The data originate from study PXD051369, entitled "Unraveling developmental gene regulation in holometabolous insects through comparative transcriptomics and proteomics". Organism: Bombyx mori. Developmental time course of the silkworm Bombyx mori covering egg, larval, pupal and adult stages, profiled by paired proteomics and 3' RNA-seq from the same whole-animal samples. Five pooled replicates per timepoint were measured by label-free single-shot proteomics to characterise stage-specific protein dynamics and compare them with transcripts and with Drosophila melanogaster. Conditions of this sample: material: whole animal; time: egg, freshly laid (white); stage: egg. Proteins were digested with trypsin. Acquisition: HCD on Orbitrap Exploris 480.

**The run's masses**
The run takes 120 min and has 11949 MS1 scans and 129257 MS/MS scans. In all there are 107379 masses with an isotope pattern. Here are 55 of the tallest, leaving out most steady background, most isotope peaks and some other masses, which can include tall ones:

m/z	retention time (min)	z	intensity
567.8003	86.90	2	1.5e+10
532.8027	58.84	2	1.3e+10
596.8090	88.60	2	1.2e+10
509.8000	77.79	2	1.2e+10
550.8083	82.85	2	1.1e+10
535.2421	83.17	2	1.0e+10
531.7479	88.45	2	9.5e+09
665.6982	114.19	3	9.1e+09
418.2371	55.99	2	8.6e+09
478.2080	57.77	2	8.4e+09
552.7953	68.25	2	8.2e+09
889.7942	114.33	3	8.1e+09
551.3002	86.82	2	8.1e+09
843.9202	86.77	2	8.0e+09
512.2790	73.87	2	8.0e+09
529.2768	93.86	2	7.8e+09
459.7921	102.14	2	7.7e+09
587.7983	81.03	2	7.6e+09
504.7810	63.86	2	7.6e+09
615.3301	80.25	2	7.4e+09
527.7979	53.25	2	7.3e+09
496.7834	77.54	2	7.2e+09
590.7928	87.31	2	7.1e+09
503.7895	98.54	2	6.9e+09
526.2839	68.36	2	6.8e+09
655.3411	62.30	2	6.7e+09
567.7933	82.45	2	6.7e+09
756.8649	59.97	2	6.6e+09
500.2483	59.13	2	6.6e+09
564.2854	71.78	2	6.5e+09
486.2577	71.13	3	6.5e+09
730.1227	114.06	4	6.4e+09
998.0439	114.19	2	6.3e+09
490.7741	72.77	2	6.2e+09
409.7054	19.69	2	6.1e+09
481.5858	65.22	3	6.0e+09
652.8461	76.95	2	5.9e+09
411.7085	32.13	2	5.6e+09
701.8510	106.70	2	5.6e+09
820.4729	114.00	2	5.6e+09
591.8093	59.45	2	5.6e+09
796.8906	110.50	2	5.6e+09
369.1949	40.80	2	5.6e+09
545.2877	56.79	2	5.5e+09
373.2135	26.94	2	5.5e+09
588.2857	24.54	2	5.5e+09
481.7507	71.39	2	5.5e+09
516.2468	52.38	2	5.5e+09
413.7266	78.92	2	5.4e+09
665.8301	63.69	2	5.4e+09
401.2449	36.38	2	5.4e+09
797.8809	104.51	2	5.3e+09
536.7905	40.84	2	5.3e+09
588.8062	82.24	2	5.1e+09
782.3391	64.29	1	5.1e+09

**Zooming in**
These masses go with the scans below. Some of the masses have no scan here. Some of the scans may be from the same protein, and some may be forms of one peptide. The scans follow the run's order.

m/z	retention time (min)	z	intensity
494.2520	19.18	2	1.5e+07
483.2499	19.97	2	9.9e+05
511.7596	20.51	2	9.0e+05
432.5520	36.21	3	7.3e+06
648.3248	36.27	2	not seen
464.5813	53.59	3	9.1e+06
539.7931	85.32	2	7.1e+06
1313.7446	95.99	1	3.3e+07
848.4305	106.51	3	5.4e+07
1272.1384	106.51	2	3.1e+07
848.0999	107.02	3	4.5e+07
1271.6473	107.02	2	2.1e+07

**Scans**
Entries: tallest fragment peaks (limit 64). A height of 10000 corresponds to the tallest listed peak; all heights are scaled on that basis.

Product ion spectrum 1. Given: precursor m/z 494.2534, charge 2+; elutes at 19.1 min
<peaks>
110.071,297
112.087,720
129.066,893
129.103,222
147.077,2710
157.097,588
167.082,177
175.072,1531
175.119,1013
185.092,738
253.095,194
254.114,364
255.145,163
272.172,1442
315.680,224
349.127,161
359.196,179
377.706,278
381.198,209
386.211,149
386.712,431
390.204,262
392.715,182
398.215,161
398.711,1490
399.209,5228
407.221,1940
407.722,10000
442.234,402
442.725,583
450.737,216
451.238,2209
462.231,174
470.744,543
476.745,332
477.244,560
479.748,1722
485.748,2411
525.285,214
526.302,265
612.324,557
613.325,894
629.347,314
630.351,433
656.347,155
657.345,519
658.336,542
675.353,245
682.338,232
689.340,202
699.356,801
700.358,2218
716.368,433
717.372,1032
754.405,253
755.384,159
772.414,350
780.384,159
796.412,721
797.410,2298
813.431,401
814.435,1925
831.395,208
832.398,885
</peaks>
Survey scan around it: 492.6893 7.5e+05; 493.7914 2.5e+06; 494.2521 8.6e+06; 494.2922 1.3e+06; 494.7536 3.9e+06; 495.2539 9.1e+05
What each peak is: [(175.12, "y1 +R"), (272.17, "y2 +P"), (629.35, "y5 +SNR"), (813.43, "y7 +PS"), (407.22, "y7++"), (450.74, "y8++ +S"), (175.07, "b2 +SS"), (255.15, "y2-NH3"), (525.29, "y4-NH3"), (612.32, "y5-NH3"), (699.36, "y6-NH3"), (796.41, "y7-NH3"), (398.22, "y7-H2O++"), (398.71, "y7-NH3++"), (254.11, "b3-H2O"), (147.08, "a2"), (112.09, "immonium R-NH3")]
Best hit: SSPSSNRPR - 99%
From: Apolipophorin protein (I, G1UIS8)

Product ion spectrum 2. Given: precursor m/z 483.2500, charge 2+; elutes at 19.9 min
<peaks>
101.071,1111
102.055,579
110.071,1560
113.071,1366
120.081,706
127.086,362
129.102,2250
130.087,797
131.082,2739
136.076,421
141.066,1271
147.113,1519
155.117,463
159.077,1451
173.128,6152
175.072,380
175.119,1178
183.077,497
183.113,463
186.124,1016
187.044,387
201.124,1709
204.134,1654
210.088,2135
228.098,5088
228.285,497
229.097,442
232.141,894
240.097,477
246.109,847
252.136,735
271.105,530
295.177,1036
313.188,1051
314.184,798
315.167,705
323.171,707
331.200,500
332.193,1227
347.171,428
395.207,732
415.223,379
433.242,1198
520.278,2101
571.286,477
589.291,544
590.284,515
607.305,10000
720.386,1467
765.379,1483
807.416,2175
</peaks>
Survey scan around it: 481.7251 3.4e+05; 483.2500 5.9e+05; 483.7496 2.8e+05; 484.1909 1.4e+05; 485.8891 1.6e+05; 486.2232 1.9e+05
What each peak is: [(147.11, "y1 +K"), (204.13, "y2 +G"), (332.19, "y3 +Q"), (433.24, "y4 +T"), (520.28, "y5 +S"), (607.31, "y6 +S"), (720.39, "y7 +L"), (807.42, "y8 +S"), (159.08, "b2 +GT"), (246.11, "b3 +S"), (129.10, "y1-H2O"), (130.09, "y1-NH3"), (186.12, "y2-H2O"), (314.18, "y3-H2O"), (315.17, "y3-NH3"), (589.29, "y6-H2O"), (590.28, "y6-NH3"), (395.21, "y8-H2O++"), (141.07, "b2-H2O"), (228.10, "b3-H2O"), (131.08, "a2"), (173.13, "SL-CO internal"), (175.07, "SS internal"), (183.11, "SL-H2O internal"), (201.12, "SL internal"), (101.07, "immonium Q")]
Best hit: GTSLSSTQGK - 99%
From: Apolipophorin protein (I, G1UIS8)

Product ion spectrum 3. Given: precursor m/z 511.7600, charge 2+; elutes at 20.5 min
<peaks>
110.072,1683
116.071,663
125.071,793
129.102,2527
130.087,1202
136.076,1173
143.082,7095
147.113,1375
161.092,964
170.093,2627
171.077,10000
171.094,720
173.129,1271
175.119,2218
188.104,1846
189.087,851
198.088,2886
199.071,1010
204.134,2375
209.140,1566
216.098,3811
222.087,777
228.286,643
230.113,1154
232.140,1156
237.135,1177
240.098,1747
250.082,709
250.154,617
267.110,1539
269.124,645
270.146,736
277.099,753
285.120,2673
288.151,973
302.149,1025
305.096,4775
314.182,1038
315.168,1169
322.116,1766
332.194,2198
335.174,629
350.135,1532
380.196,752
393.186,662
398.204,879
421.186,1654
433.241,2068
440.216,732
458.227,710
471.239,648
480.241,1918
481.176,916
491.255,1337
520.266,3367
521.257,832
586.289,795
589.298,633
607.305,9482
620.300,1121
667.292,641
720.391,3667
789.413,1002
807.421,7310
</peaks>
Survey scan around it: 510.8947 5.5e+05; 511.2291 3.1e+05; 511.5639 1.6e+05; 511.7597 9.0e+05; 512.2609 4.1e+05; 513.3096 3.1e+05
Compared with scan 2, this peptide measures about 57.02 Da heavier. Shared peaks include that scan's y1, y2, y3, y4, y6, y7 and y8. Moved by the same mass: scan 2's b2 to 216.10.
What each peak is: [(147.11, "y1 +K"), (204.13, "y2 +G"), (332.19, "y3 +Q"), (433.24, "y4 +T"), (607.31, "y6 +SS"), (720.39, "y7 +L"), (807.42, "y8 +S"), (216.10, "b2 +[Carbamidomethyl]-GT"), (129.10, "y1-H2O"), (130.09, "y1-NH3"), (314.18, "y3-H2O"), (315.17, "y3-NH3"), (589.30, "y6-H2O"), (789.41, "y8-H2O"), (198.09, "b2-H2O"), (285.12, "b3-H2O"), (398.20, "b4-H2O"), (188.10, "a2"), (161.09, "TS-CO internal"), (171.08, "TS-H2O internal"), (189.09, "TS internal"), (230.11, "TQ internal")]
Best hit: [Carbamidomethyl]-GTSLSSTQGK - 70%
From: Apolipophorin protein (I, G1UIS8), if the peptide is right

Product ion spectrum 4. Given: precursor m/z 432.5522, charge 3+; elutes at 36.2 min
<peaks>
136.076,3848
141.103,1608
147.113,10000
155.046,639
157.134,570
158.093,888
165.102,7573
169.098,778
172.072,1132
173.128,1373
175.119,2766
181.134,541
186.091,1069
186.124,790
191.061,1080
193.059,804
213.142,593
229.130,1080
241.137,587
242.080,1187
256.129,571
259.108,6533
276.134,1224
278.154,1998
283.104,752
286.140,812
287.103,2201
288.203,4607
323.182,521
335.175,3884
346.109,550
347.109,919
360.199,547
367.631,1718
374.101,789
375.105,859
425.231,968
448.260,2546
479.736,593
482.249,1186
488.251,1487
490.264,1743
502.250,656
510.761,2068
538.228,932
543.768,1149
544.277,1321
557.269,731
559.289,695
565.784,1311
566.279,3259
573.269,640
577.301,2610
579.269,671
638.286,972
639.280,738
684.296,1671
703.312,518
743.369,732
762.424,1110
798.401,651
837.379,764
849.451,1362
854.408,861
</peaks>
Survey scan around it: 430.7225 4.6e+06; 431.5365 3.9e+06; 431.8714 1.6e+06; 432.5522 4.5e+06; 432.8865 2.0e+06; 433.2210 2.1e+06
What each peak is: [(147.11, "y1 +K"), (278.15, "y2 +M"), (335.18, "y3 +G"), (448.26, "y4 +L"), (577.30, "y5 +E"), (762.42, "y6 +K[Carbamidomethyl]"), (849.45, "y7 +S"), (425.23, "y7++"), (482.25, "y8++ +N"), (510.76, "y9++ +G"), (276.13, "b2 +FQ"), (559.29, "y5-H2O"), (502.25, "y9-NH3++"), (565.78, "y10-H2O++"), (566.28, "y10-NH3++"), (259.11, "b2-NH3"), (172.07, "GN internal")]
Best hit: FQGNSK[Carbamidomethyl]ELGMK - 90%
From: Apolipophorin protein (I, G1UIS8)

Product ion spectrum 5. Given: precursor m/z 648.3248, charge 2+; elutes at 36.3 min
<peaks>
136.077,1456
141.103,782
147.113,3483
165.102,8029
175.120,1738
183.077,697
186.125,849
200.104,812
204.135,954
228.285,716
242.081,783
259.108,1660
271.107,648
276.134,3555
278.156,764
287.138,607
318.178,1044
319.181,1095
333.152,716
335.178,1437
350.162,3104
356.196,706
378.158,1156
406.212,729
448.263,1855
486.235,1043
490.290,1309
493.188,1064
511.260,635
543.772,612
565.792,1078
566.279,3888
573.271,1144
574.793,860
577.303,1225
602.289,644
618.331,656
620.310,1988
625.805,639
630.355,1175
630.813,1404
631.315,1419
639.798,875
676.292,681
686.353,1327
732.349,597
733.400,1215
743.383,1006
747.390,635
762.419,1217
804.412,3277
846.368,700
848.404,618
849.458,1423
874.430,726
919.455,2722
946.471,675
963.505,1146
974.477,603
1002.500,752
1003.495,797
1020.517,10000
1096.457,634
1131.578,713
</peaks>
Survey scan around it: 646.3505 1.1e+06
Same neutral mass as scan 4, at another charge and at about the same time. The peaks in common include scan 4's b2, y1, y2, y3, y4, y5, y6 and y7.
What each peak is: [(147.11, "y1 +K"), (278.16, "y2 +M"), (335.18, "y3 +G"), (448.26, "y4 +L"), (577.30, "y5 +E"), (762.42, "y6 +K[Carbamidomethyl]"), (849.46, "y7 +S"), (963.51, "y8 +N"), (1020.52, "y9 +G"), (574.79, "y10++ +Q"), (276.13, "b2 +FQ"), (333.15, "b3 +G"), (848.40, "b7"), (946.47, "y8-NH3"), (1002.50, "y9-H2O"), (1003.50, "y9-NH3"), (565.79, "y10-H2O++"), (566.28, "y10-NH3++"), (259.11, "b2-NH3")]
Best hit: FQGNSK[Carbamidomethyl]ELGMK - 75%
From: Apolipophorin protein (I, G1UIS8), if the peptide is right

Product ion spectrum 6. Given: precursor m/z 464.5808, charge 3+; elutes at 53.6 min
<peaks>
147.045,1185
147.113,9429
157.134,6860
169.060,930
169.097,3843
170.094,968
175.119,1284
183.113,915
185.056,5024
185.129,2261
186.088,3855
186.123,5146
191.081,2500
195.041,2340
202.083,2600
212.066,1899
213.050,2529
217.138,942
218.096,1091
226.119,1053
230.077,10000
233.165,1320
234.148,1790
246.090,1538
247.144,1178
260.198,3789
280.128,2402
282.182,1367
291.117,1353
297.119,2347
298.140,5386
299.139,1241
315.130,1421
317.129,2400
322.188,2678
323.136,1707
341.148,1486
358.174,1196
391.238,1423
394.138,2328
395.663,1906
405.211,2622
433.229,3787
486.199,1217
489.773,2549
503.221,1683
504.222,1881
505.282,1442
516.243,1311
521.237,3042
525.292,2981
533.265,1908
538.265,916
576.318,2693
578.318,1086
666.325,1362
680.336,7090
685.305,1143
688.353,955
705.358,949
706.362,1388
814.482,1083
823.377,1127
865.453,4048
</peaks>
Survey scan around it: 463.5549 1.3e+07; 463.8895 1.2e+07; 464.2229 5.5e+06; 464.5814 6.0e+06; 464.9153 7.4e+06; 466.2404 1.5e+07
What each peak is: [(147.11, "y1 +K"), (234.15, "y2 +S"), (405.21, "y4 +GN"), (533.27, "y5 +Q"), (680.34, "y6 +F"), (865.45, "y7 +K[Carbamidomethyl]"), (433.23, "y7++"), (489.77, "y8++ +I"), (525.29, "y9++ +A"), (230.08, "b2 +DN"), (516.24, "y5-NH3"), (212.07, "b2-H2O"), (213.05, "b2-NH3"), (202.08, "a2")]
Best hit: DNIAIK[Carbamidomethyl]FQGNSK - 90%
From: Apolipophorin protein (I, G1UIS8)

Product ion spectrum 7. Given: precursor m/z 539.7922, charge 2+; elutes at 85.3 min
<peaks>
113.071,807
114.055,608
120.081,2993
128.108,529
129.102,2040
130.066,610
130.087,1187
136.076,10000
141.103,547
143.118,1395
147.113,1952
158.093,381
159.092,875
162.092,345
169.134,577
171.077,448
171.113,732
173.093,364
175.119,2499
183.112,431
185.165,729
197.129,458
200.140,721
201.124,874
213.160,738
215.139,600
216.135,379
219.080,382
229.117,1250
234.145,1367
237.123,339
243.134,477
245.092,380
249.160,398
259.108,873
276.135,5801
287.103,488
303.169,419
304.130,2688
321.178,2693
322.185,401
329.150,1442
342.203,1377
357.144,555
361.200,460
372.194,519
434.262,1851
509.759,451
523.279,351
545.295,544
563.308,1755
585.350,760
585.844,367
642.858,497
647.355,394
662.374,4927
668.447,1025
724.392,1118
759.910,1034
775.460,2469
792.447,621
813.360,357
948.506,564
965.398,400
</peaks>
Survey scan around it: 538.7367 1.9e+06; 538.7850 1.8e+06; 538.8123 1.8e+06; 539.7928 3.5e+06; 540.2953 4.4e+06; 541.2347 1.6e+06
What each peak is: [(147.11, "y1 +K"), (234.15, "y2 +S"), (321.18, "y3 +S"), (434.26, "y4 +I"), (563.31, "y5 +E"), (662.37, "y6 +V"), (775.46, "y7 +I"), (304.13, "b2 +[Delta:H(2)C(2)]-NY"), (129.10, "y1-H2O"), (130.09, "y1-NH3"), (216.14, "y2-H2O"), (303.17, "y3-H2O"), (545.30, "y5-H2O"), (287.10, "b2-NH3"), (113.07, "a1"), (276.14, "a2"), (183.11, "IS-H2O internal"), (185.17, "IV-CO internal"), (201.12, "IS internal"), (213.16, "IV internal"), (215.14, "EI-CO internal"), (229.12, "VE internal"), (243.13, "EI internal"), (342.20, "IVE internal"), (136.08, "immonium Y")]
Best hit: [Delta:H(2)C(2)]-NYIVEISSK - 85%
From: Apolipophorin protein (I, G1UIS8)

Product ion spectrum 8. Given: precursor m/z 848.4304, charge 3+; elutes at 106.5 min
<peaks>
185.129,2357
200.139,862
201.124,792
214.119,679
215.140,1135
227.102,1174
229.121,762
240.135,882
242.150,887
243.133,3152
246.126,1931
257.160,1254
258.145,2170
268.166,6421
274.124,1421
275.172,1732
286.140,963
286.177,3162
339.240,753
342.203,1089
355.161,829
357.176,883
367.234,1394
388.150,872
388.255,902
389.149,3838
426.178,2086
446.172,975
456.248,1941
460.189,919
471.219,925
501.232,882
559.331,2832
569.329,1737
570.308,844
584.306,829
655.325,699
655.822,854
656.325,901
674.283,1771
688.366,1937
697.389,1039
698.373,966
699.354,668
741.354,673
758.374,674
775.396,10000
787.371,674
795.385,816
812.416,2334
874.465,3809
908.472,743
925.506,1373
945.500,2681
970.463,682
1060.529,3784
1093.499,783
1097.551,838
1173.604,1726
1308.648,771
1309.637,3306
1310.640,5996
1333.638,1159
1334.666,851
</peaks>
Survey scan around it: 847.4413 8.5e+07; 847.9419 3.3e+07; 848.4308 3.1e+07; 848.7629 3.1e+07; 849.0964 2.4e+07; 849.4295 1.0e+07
What each peak is: [(275.17, "y2 +QK"), (388.26, "y3 +I"), (688.37, "y6 +EGN"), (775.40, "y7 +S"), (874.47, "y8 +V"), (945.50, "y9 +A"), (1060.53, "y10 +D"), (1173.60, "y11 +L"), (1333.64, "y12 +C[Carbamidomethyl]"), (243.13, "b2 +IE"), (342.20, "b3 +V"), (456.25, "b4 +N"), (569.33, "b5 +L"), (697.39, "b6 +Q"), (812.42, "b7 +D"), (925.51, "b8 +I"), (1097.55, "b10 +N[Deamidated]G"), (257.16, "y2-H2O"), (258.15, "y2-NH3"), (758.37, "y7-NH3"), (795.39, "b7-NH3"), (908.47, "b8-NH3"), (215.14, "a2"), (214.12, "VN internal"), (242.15, "LQ internal"), (246.13, "IC[Carbamidomethyl]-CO internal"), (274.12, "IC[Carbamidomethyl] internal"), (286.14, "IN[Deamidated]G internal"), (357.18, "LQD internal"), (388.15, "SEGN internal"), (389.15, "C[Carbamidomethyl]LD internal"), (446.17, "N[Deamidated]GIC[Carbamidomethyl] internal"), (460.19, "C[Carbamidomethyl]LDA internal"), (471.22, "NLQD internal")]
Best hit: IEVNLQDIN[Deamidated]GIC[Carbamidomethyl]LDAVSEGNIQK - 90%
From: Apolipophorin protein (I, G1UIS8)

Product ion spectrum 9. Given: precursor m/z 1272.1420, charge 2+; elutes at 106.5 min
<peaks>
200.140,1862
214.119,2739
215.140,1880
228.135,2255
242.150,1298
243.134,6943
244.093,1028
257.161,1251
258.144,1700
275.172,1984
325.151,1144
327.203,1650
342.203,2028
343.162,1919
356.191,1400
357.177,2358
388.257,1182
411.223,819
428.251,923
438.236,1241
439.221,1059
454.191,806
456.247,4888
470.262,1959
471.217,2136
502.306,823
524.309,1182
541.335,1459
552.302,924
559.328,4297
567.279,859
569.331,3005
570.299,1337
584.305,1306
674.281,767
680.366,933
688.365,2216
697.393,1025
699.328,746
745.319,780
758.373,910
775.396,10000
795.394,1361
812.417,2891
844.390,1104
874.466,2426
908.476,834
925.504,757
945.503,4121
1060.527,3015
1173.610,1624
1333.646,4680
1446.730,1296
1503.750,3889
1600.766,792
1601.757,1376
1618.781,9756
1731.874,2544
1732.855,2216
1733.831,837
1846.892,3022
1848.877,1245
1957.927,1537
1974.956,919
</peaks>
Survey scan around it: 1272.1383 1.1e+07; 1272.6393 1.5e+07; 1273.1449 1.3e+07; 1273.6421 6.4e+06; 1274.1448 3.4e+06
The same neutral mass as scan 8, at another charge and at about the same time. The peaks in common include that scan's y3, y6, y7, y8, y9, y10, y11 and y12.
What each peak is: [(275.17, "y2 +QK"), (388.26, "y3 +I"), (502.31, "y4 +N"), (688.37, "y6 +EG"), (775.40, "y7 +S"), (874.47, "y8 +V"), (945.50, "y9 +A"), (1060.53, "y10 +D"), (1173.61, "y11 +L"), (1333.65, "y12 +C[Carbamidomethyl]"), (1446.73, "y13 +I"), (1503.75, "y14 +G"), (1618.78, "y15 +N[Deamidated]"), (1731.87, "y16 +I"), (1846.89, "y17 +D"), (1974.96, "y18 +Q"), (243.13, "b2 +IE"), (342.20, "b3 +V"), (456.25, "b4 +N"), (569.33, "b5 +L"), (697.39, "b6 +Q"), (812.42, "b7 +D"), (925.50, "b8 +I"), (257.16, "y2-H2O"), (258.14, "y2-NH3"), (758.37, "y7-NH3"), (1600.77, "y15-H2O"), (1601.76, "y15-NH3"), (1957.93, "y18-NH3"), (438.24, "b4-H2O"), (439.22, "b4-NH3"), (552.30, "b5-NH3"), (680.37, "b6-NH3"), (795.39, "b7-NH3"), (908.48, "b8-NH3"), (215.14, "a2"), (428.25, "a4"), (541.34, "a5"), (200.14, "NL-CO internal"), (214.12, "VN internal"), (228.14, "NL internal"), (242.15, "LQ internal"), (244.09, "QD internal"), (325.15, "EVN-H2O internal"), (327.20, "VNL internal"), (343.16, "EVN internal"), (356.19, "NLQ internal"), (357.18, "LQD internal"), (470.26, "LQDI internal")]
Best hit: IEVNLQDIN[Deamidated]GIC[Carbamidomethyl]LDAVSEGNIQK - 99%
From: Apolipophorin protein (I, G1UIS8)

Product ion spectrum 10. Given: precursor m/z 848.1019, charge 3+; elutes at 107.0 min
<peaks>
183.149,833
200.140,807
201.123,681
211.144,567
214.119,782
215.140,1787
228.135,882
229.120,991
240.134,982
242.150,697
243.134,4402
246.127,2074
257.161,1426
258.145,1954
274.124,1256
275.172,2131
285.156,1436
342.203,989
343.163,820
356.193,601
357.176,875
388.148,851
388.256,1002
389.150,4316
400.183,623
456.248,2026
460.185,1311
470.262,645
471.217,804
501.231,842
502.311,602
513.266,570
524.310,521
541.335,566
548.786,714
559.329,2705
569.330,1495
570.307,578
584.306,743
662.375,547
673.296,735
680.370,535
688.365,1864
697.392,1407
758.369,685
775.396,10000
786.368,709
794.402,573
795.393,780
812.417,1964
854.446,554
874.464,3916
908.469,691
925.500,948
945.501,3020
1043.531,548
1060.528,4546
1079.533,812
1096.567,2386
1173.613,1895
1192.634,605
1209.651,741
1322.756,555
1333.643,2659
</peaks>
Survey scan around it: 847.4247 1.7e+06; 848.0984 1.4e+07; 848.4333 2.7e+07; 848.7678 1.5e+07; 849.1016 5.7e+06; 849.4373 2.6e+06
Against scan 8, the neutral mass is about 0.99 Da lighter. Shared peaks include that scan's y3, y6, y7, y8, y9, y10, y11 and y12. Shifted by that mass: that scan's b10 to 1096.57.
What each peak is: [(275.17, "y2 +QK"), (388.26, "y3 +I"), (688.37, "y6 +EGN"), (775.40, "y7 +S"), (874.46, "y8 +V"), (945.50, "y9 +A"), (1060.53, "y10 +D"), (1173.61, "y11 +L"), (1333.64, "y12 +C[Carbamidomethyl]"), (243.13, "b2 +IE"), (342.20, "b3 +V"), (456.25, "b4 +N"), (569.33, "b5 +L"), (697.39, "b6 +Q"), (812.42, "b7 +D"), (925.50, "b8 +I"), (1096.57, "b10 +NG"), (1209.65, "b11 +I"), (257.16, "y2-H2O"), (258.15, "y2-NH3"), (758.37, "y7-NH3"), (794.40, "b7-H2O"), (795.39, "b7-NH3"), (908.47, "b8-NH3"), (1079.53, "b10-NH3"), (1192.63, "b11-NH3"), (215.14, "a2"), (541.34, "a5"), (200.14, "NL-CO internal"), (201.12, "EV-CO internal"), (214.12, "VN internal"), (228.14, "NL internal"), (229.12, "EV internal"), (242.15, "LQ internal"), (246.13, "IC[Carbamidomethyl]-CO internal"), (274.12, "IC[Carbamidomethyl] internal"), (285.16, "ING internal"), (343.16, "EVN internal"), (356.19, "NLQ internal"), (357.18, "LQD internal"), (388.15, "SEGN internal"), (389.15, "C[Carbamidomethyl]LD internal"), (400.18, "DING internal"), (460.19, "C[Carbamidomethyl]LDA internal"), (470.26, "LQDI internal"), (471.22, "NLQD internal")]
Best hit: IEVNLQDINGIC[Carbamidomethyl]LDAVSEGNIQK - 99%
From: Apolipophorin protein (I, G1UIS8)

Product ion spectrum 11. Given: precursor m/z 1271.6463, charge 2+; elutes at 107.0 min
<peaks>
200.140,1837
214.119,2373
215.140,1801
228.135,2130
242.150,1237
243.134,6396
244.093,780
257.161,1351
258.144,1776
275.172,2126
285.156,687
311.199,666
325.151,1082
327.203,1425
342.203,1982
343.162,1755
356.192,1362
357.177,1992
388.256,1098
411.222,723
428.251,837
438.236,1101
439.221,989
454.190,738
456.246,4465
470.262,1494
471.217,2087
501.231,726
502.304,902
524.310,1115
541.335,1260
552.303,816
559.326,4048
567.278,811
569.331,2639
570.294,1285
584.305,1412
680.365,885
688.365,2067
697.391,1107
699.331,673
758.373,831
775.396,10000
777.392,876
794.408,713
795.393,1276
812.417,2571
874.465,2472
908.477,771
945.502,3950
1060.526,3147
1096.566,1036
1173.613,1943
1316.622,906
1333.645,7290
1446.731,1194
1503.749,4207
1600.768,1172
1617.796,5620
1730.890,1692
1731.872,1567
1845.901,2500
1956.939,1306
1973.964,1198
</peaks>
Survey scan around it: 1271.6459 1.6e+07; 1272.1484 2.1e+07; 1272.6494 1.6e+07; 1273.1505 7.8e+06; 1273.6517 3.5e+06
The same neutral mass as scan 10, at another charge and at about the same time. Recurring here: scan 10's y3, y6, y7, y8, y9, y10, y11 and y12.
What each peak is: [(275.17, "y2 +QK"), (388.26, "y3 +I"), (502.30, "y4 +N"), (559.33, "y5 +G"), (688.37, "y6 +E"), (775.40, "y7 +S"), (874.47, "y8 +V"), (945.50, "y9 +A"), (1060.53, "y10 +D"), (1173.61, "y11 +L"), (1333.65, "y12 +C[Carbamidomethyl]"), (1446.73, "y13 +I"), (1503.75, "y14 +G"), (1617.80, "y15 +N"), (1730.89, "y16 +I"), (1845.90, "y17 +D"), (1973.96, "y18 +Q"), (243.13, "b2 +IE"), (342.20, "b3 +V"), (456.25, "b4 +N"), (569.33, "b5 +L"), (697.39, "b6 +Q"), (812.42, "b7 +D"), (1096.57, "b10 +ING"), (257.16, "y2-H2O"), (258.14, "y2-NH3"), (758.37, "y7-NH3"), (1316.62, "y12-NH3"), (1600.77, "y15-NH3"), (1956.94, "y18-NH3"), (438.24, "b4-H2O"), (439.22, "b4-NH3"), (552.30, "b5-NH3"), (680.37, "b6-NH3"), (794.41, "b7-H2O"), (795.39, "b7-NH3"), (908.48, "b8-NH3"), (215.14, "a2"), (428.25, "a4"), (541.34, "a5"), (200.14, "NL-CO internal"), (214.12, "VN internal"), (228.14, "NL internal"), (242.15, "LQ internal"), (244.09, "QD internal"), (285.16, "ING internal"), (325.15, "EVN-H2O internal"), (327.20, "VNL internal"), (343.16, "EVN internal"), (356.19, "NLQ internal"), (357.18, "LQD internal"), (470.26, "LQDI internal")]
Best hit: IEVNLQDINGIC[Carbamidomethyl]LDAVSEGNIQK - 99%
From: Apolipophorin protein (I, G1UIS8)

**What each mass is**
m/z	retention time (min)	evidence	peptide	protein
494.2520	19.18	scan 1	SSPSSNRPR	I
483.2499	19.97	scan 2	GTSLSSTQGK	I
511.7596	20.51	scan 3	[Carbamidomethyl]-GTSLSSTQGK (uncertain)	I, if the peptide is right
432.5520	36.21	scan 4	FQGNSK[Carbamidomethyl]ELGMK	I
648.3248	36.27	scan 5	FQGNSK[Carbamidomethyl]ELGMK (uncertain)	I, if the peptide is right
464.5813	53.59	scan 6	DNIAIK[Carbamidomethyl]FQGNSK	I
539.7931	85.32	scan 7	[Delta:H(2)C(2)]-NYIVEISSK	I
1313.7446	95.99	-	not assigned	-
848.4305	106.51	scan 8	IEVNLQDIN[Deamidated]GIC[Carbamidomethyl]LDAVSEGNIQK	I
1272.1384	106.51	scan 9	IEVNLQDIN[Deamidated]GIC[Carbamidomethyl]LDAVSEGNIQK	I
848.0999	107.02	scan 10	IEVNLQDINGIC[Carbamidomethyl]LDAVSEGNIQK	I
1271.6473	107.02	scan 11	IEVNLQDINGIC[Carbamidomethyl]LDAVSEGNIQK	I

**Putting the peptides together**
- Scans 1, 2, 4, 6, 7, 8, 9, 10 and 11: 6 peptides of Apolipophorin protein (I, G1UIS8). These scans cover residues 1886-1894 and 1900-1958 of its 3317 residues. Scans 3 and 5 may belong here too.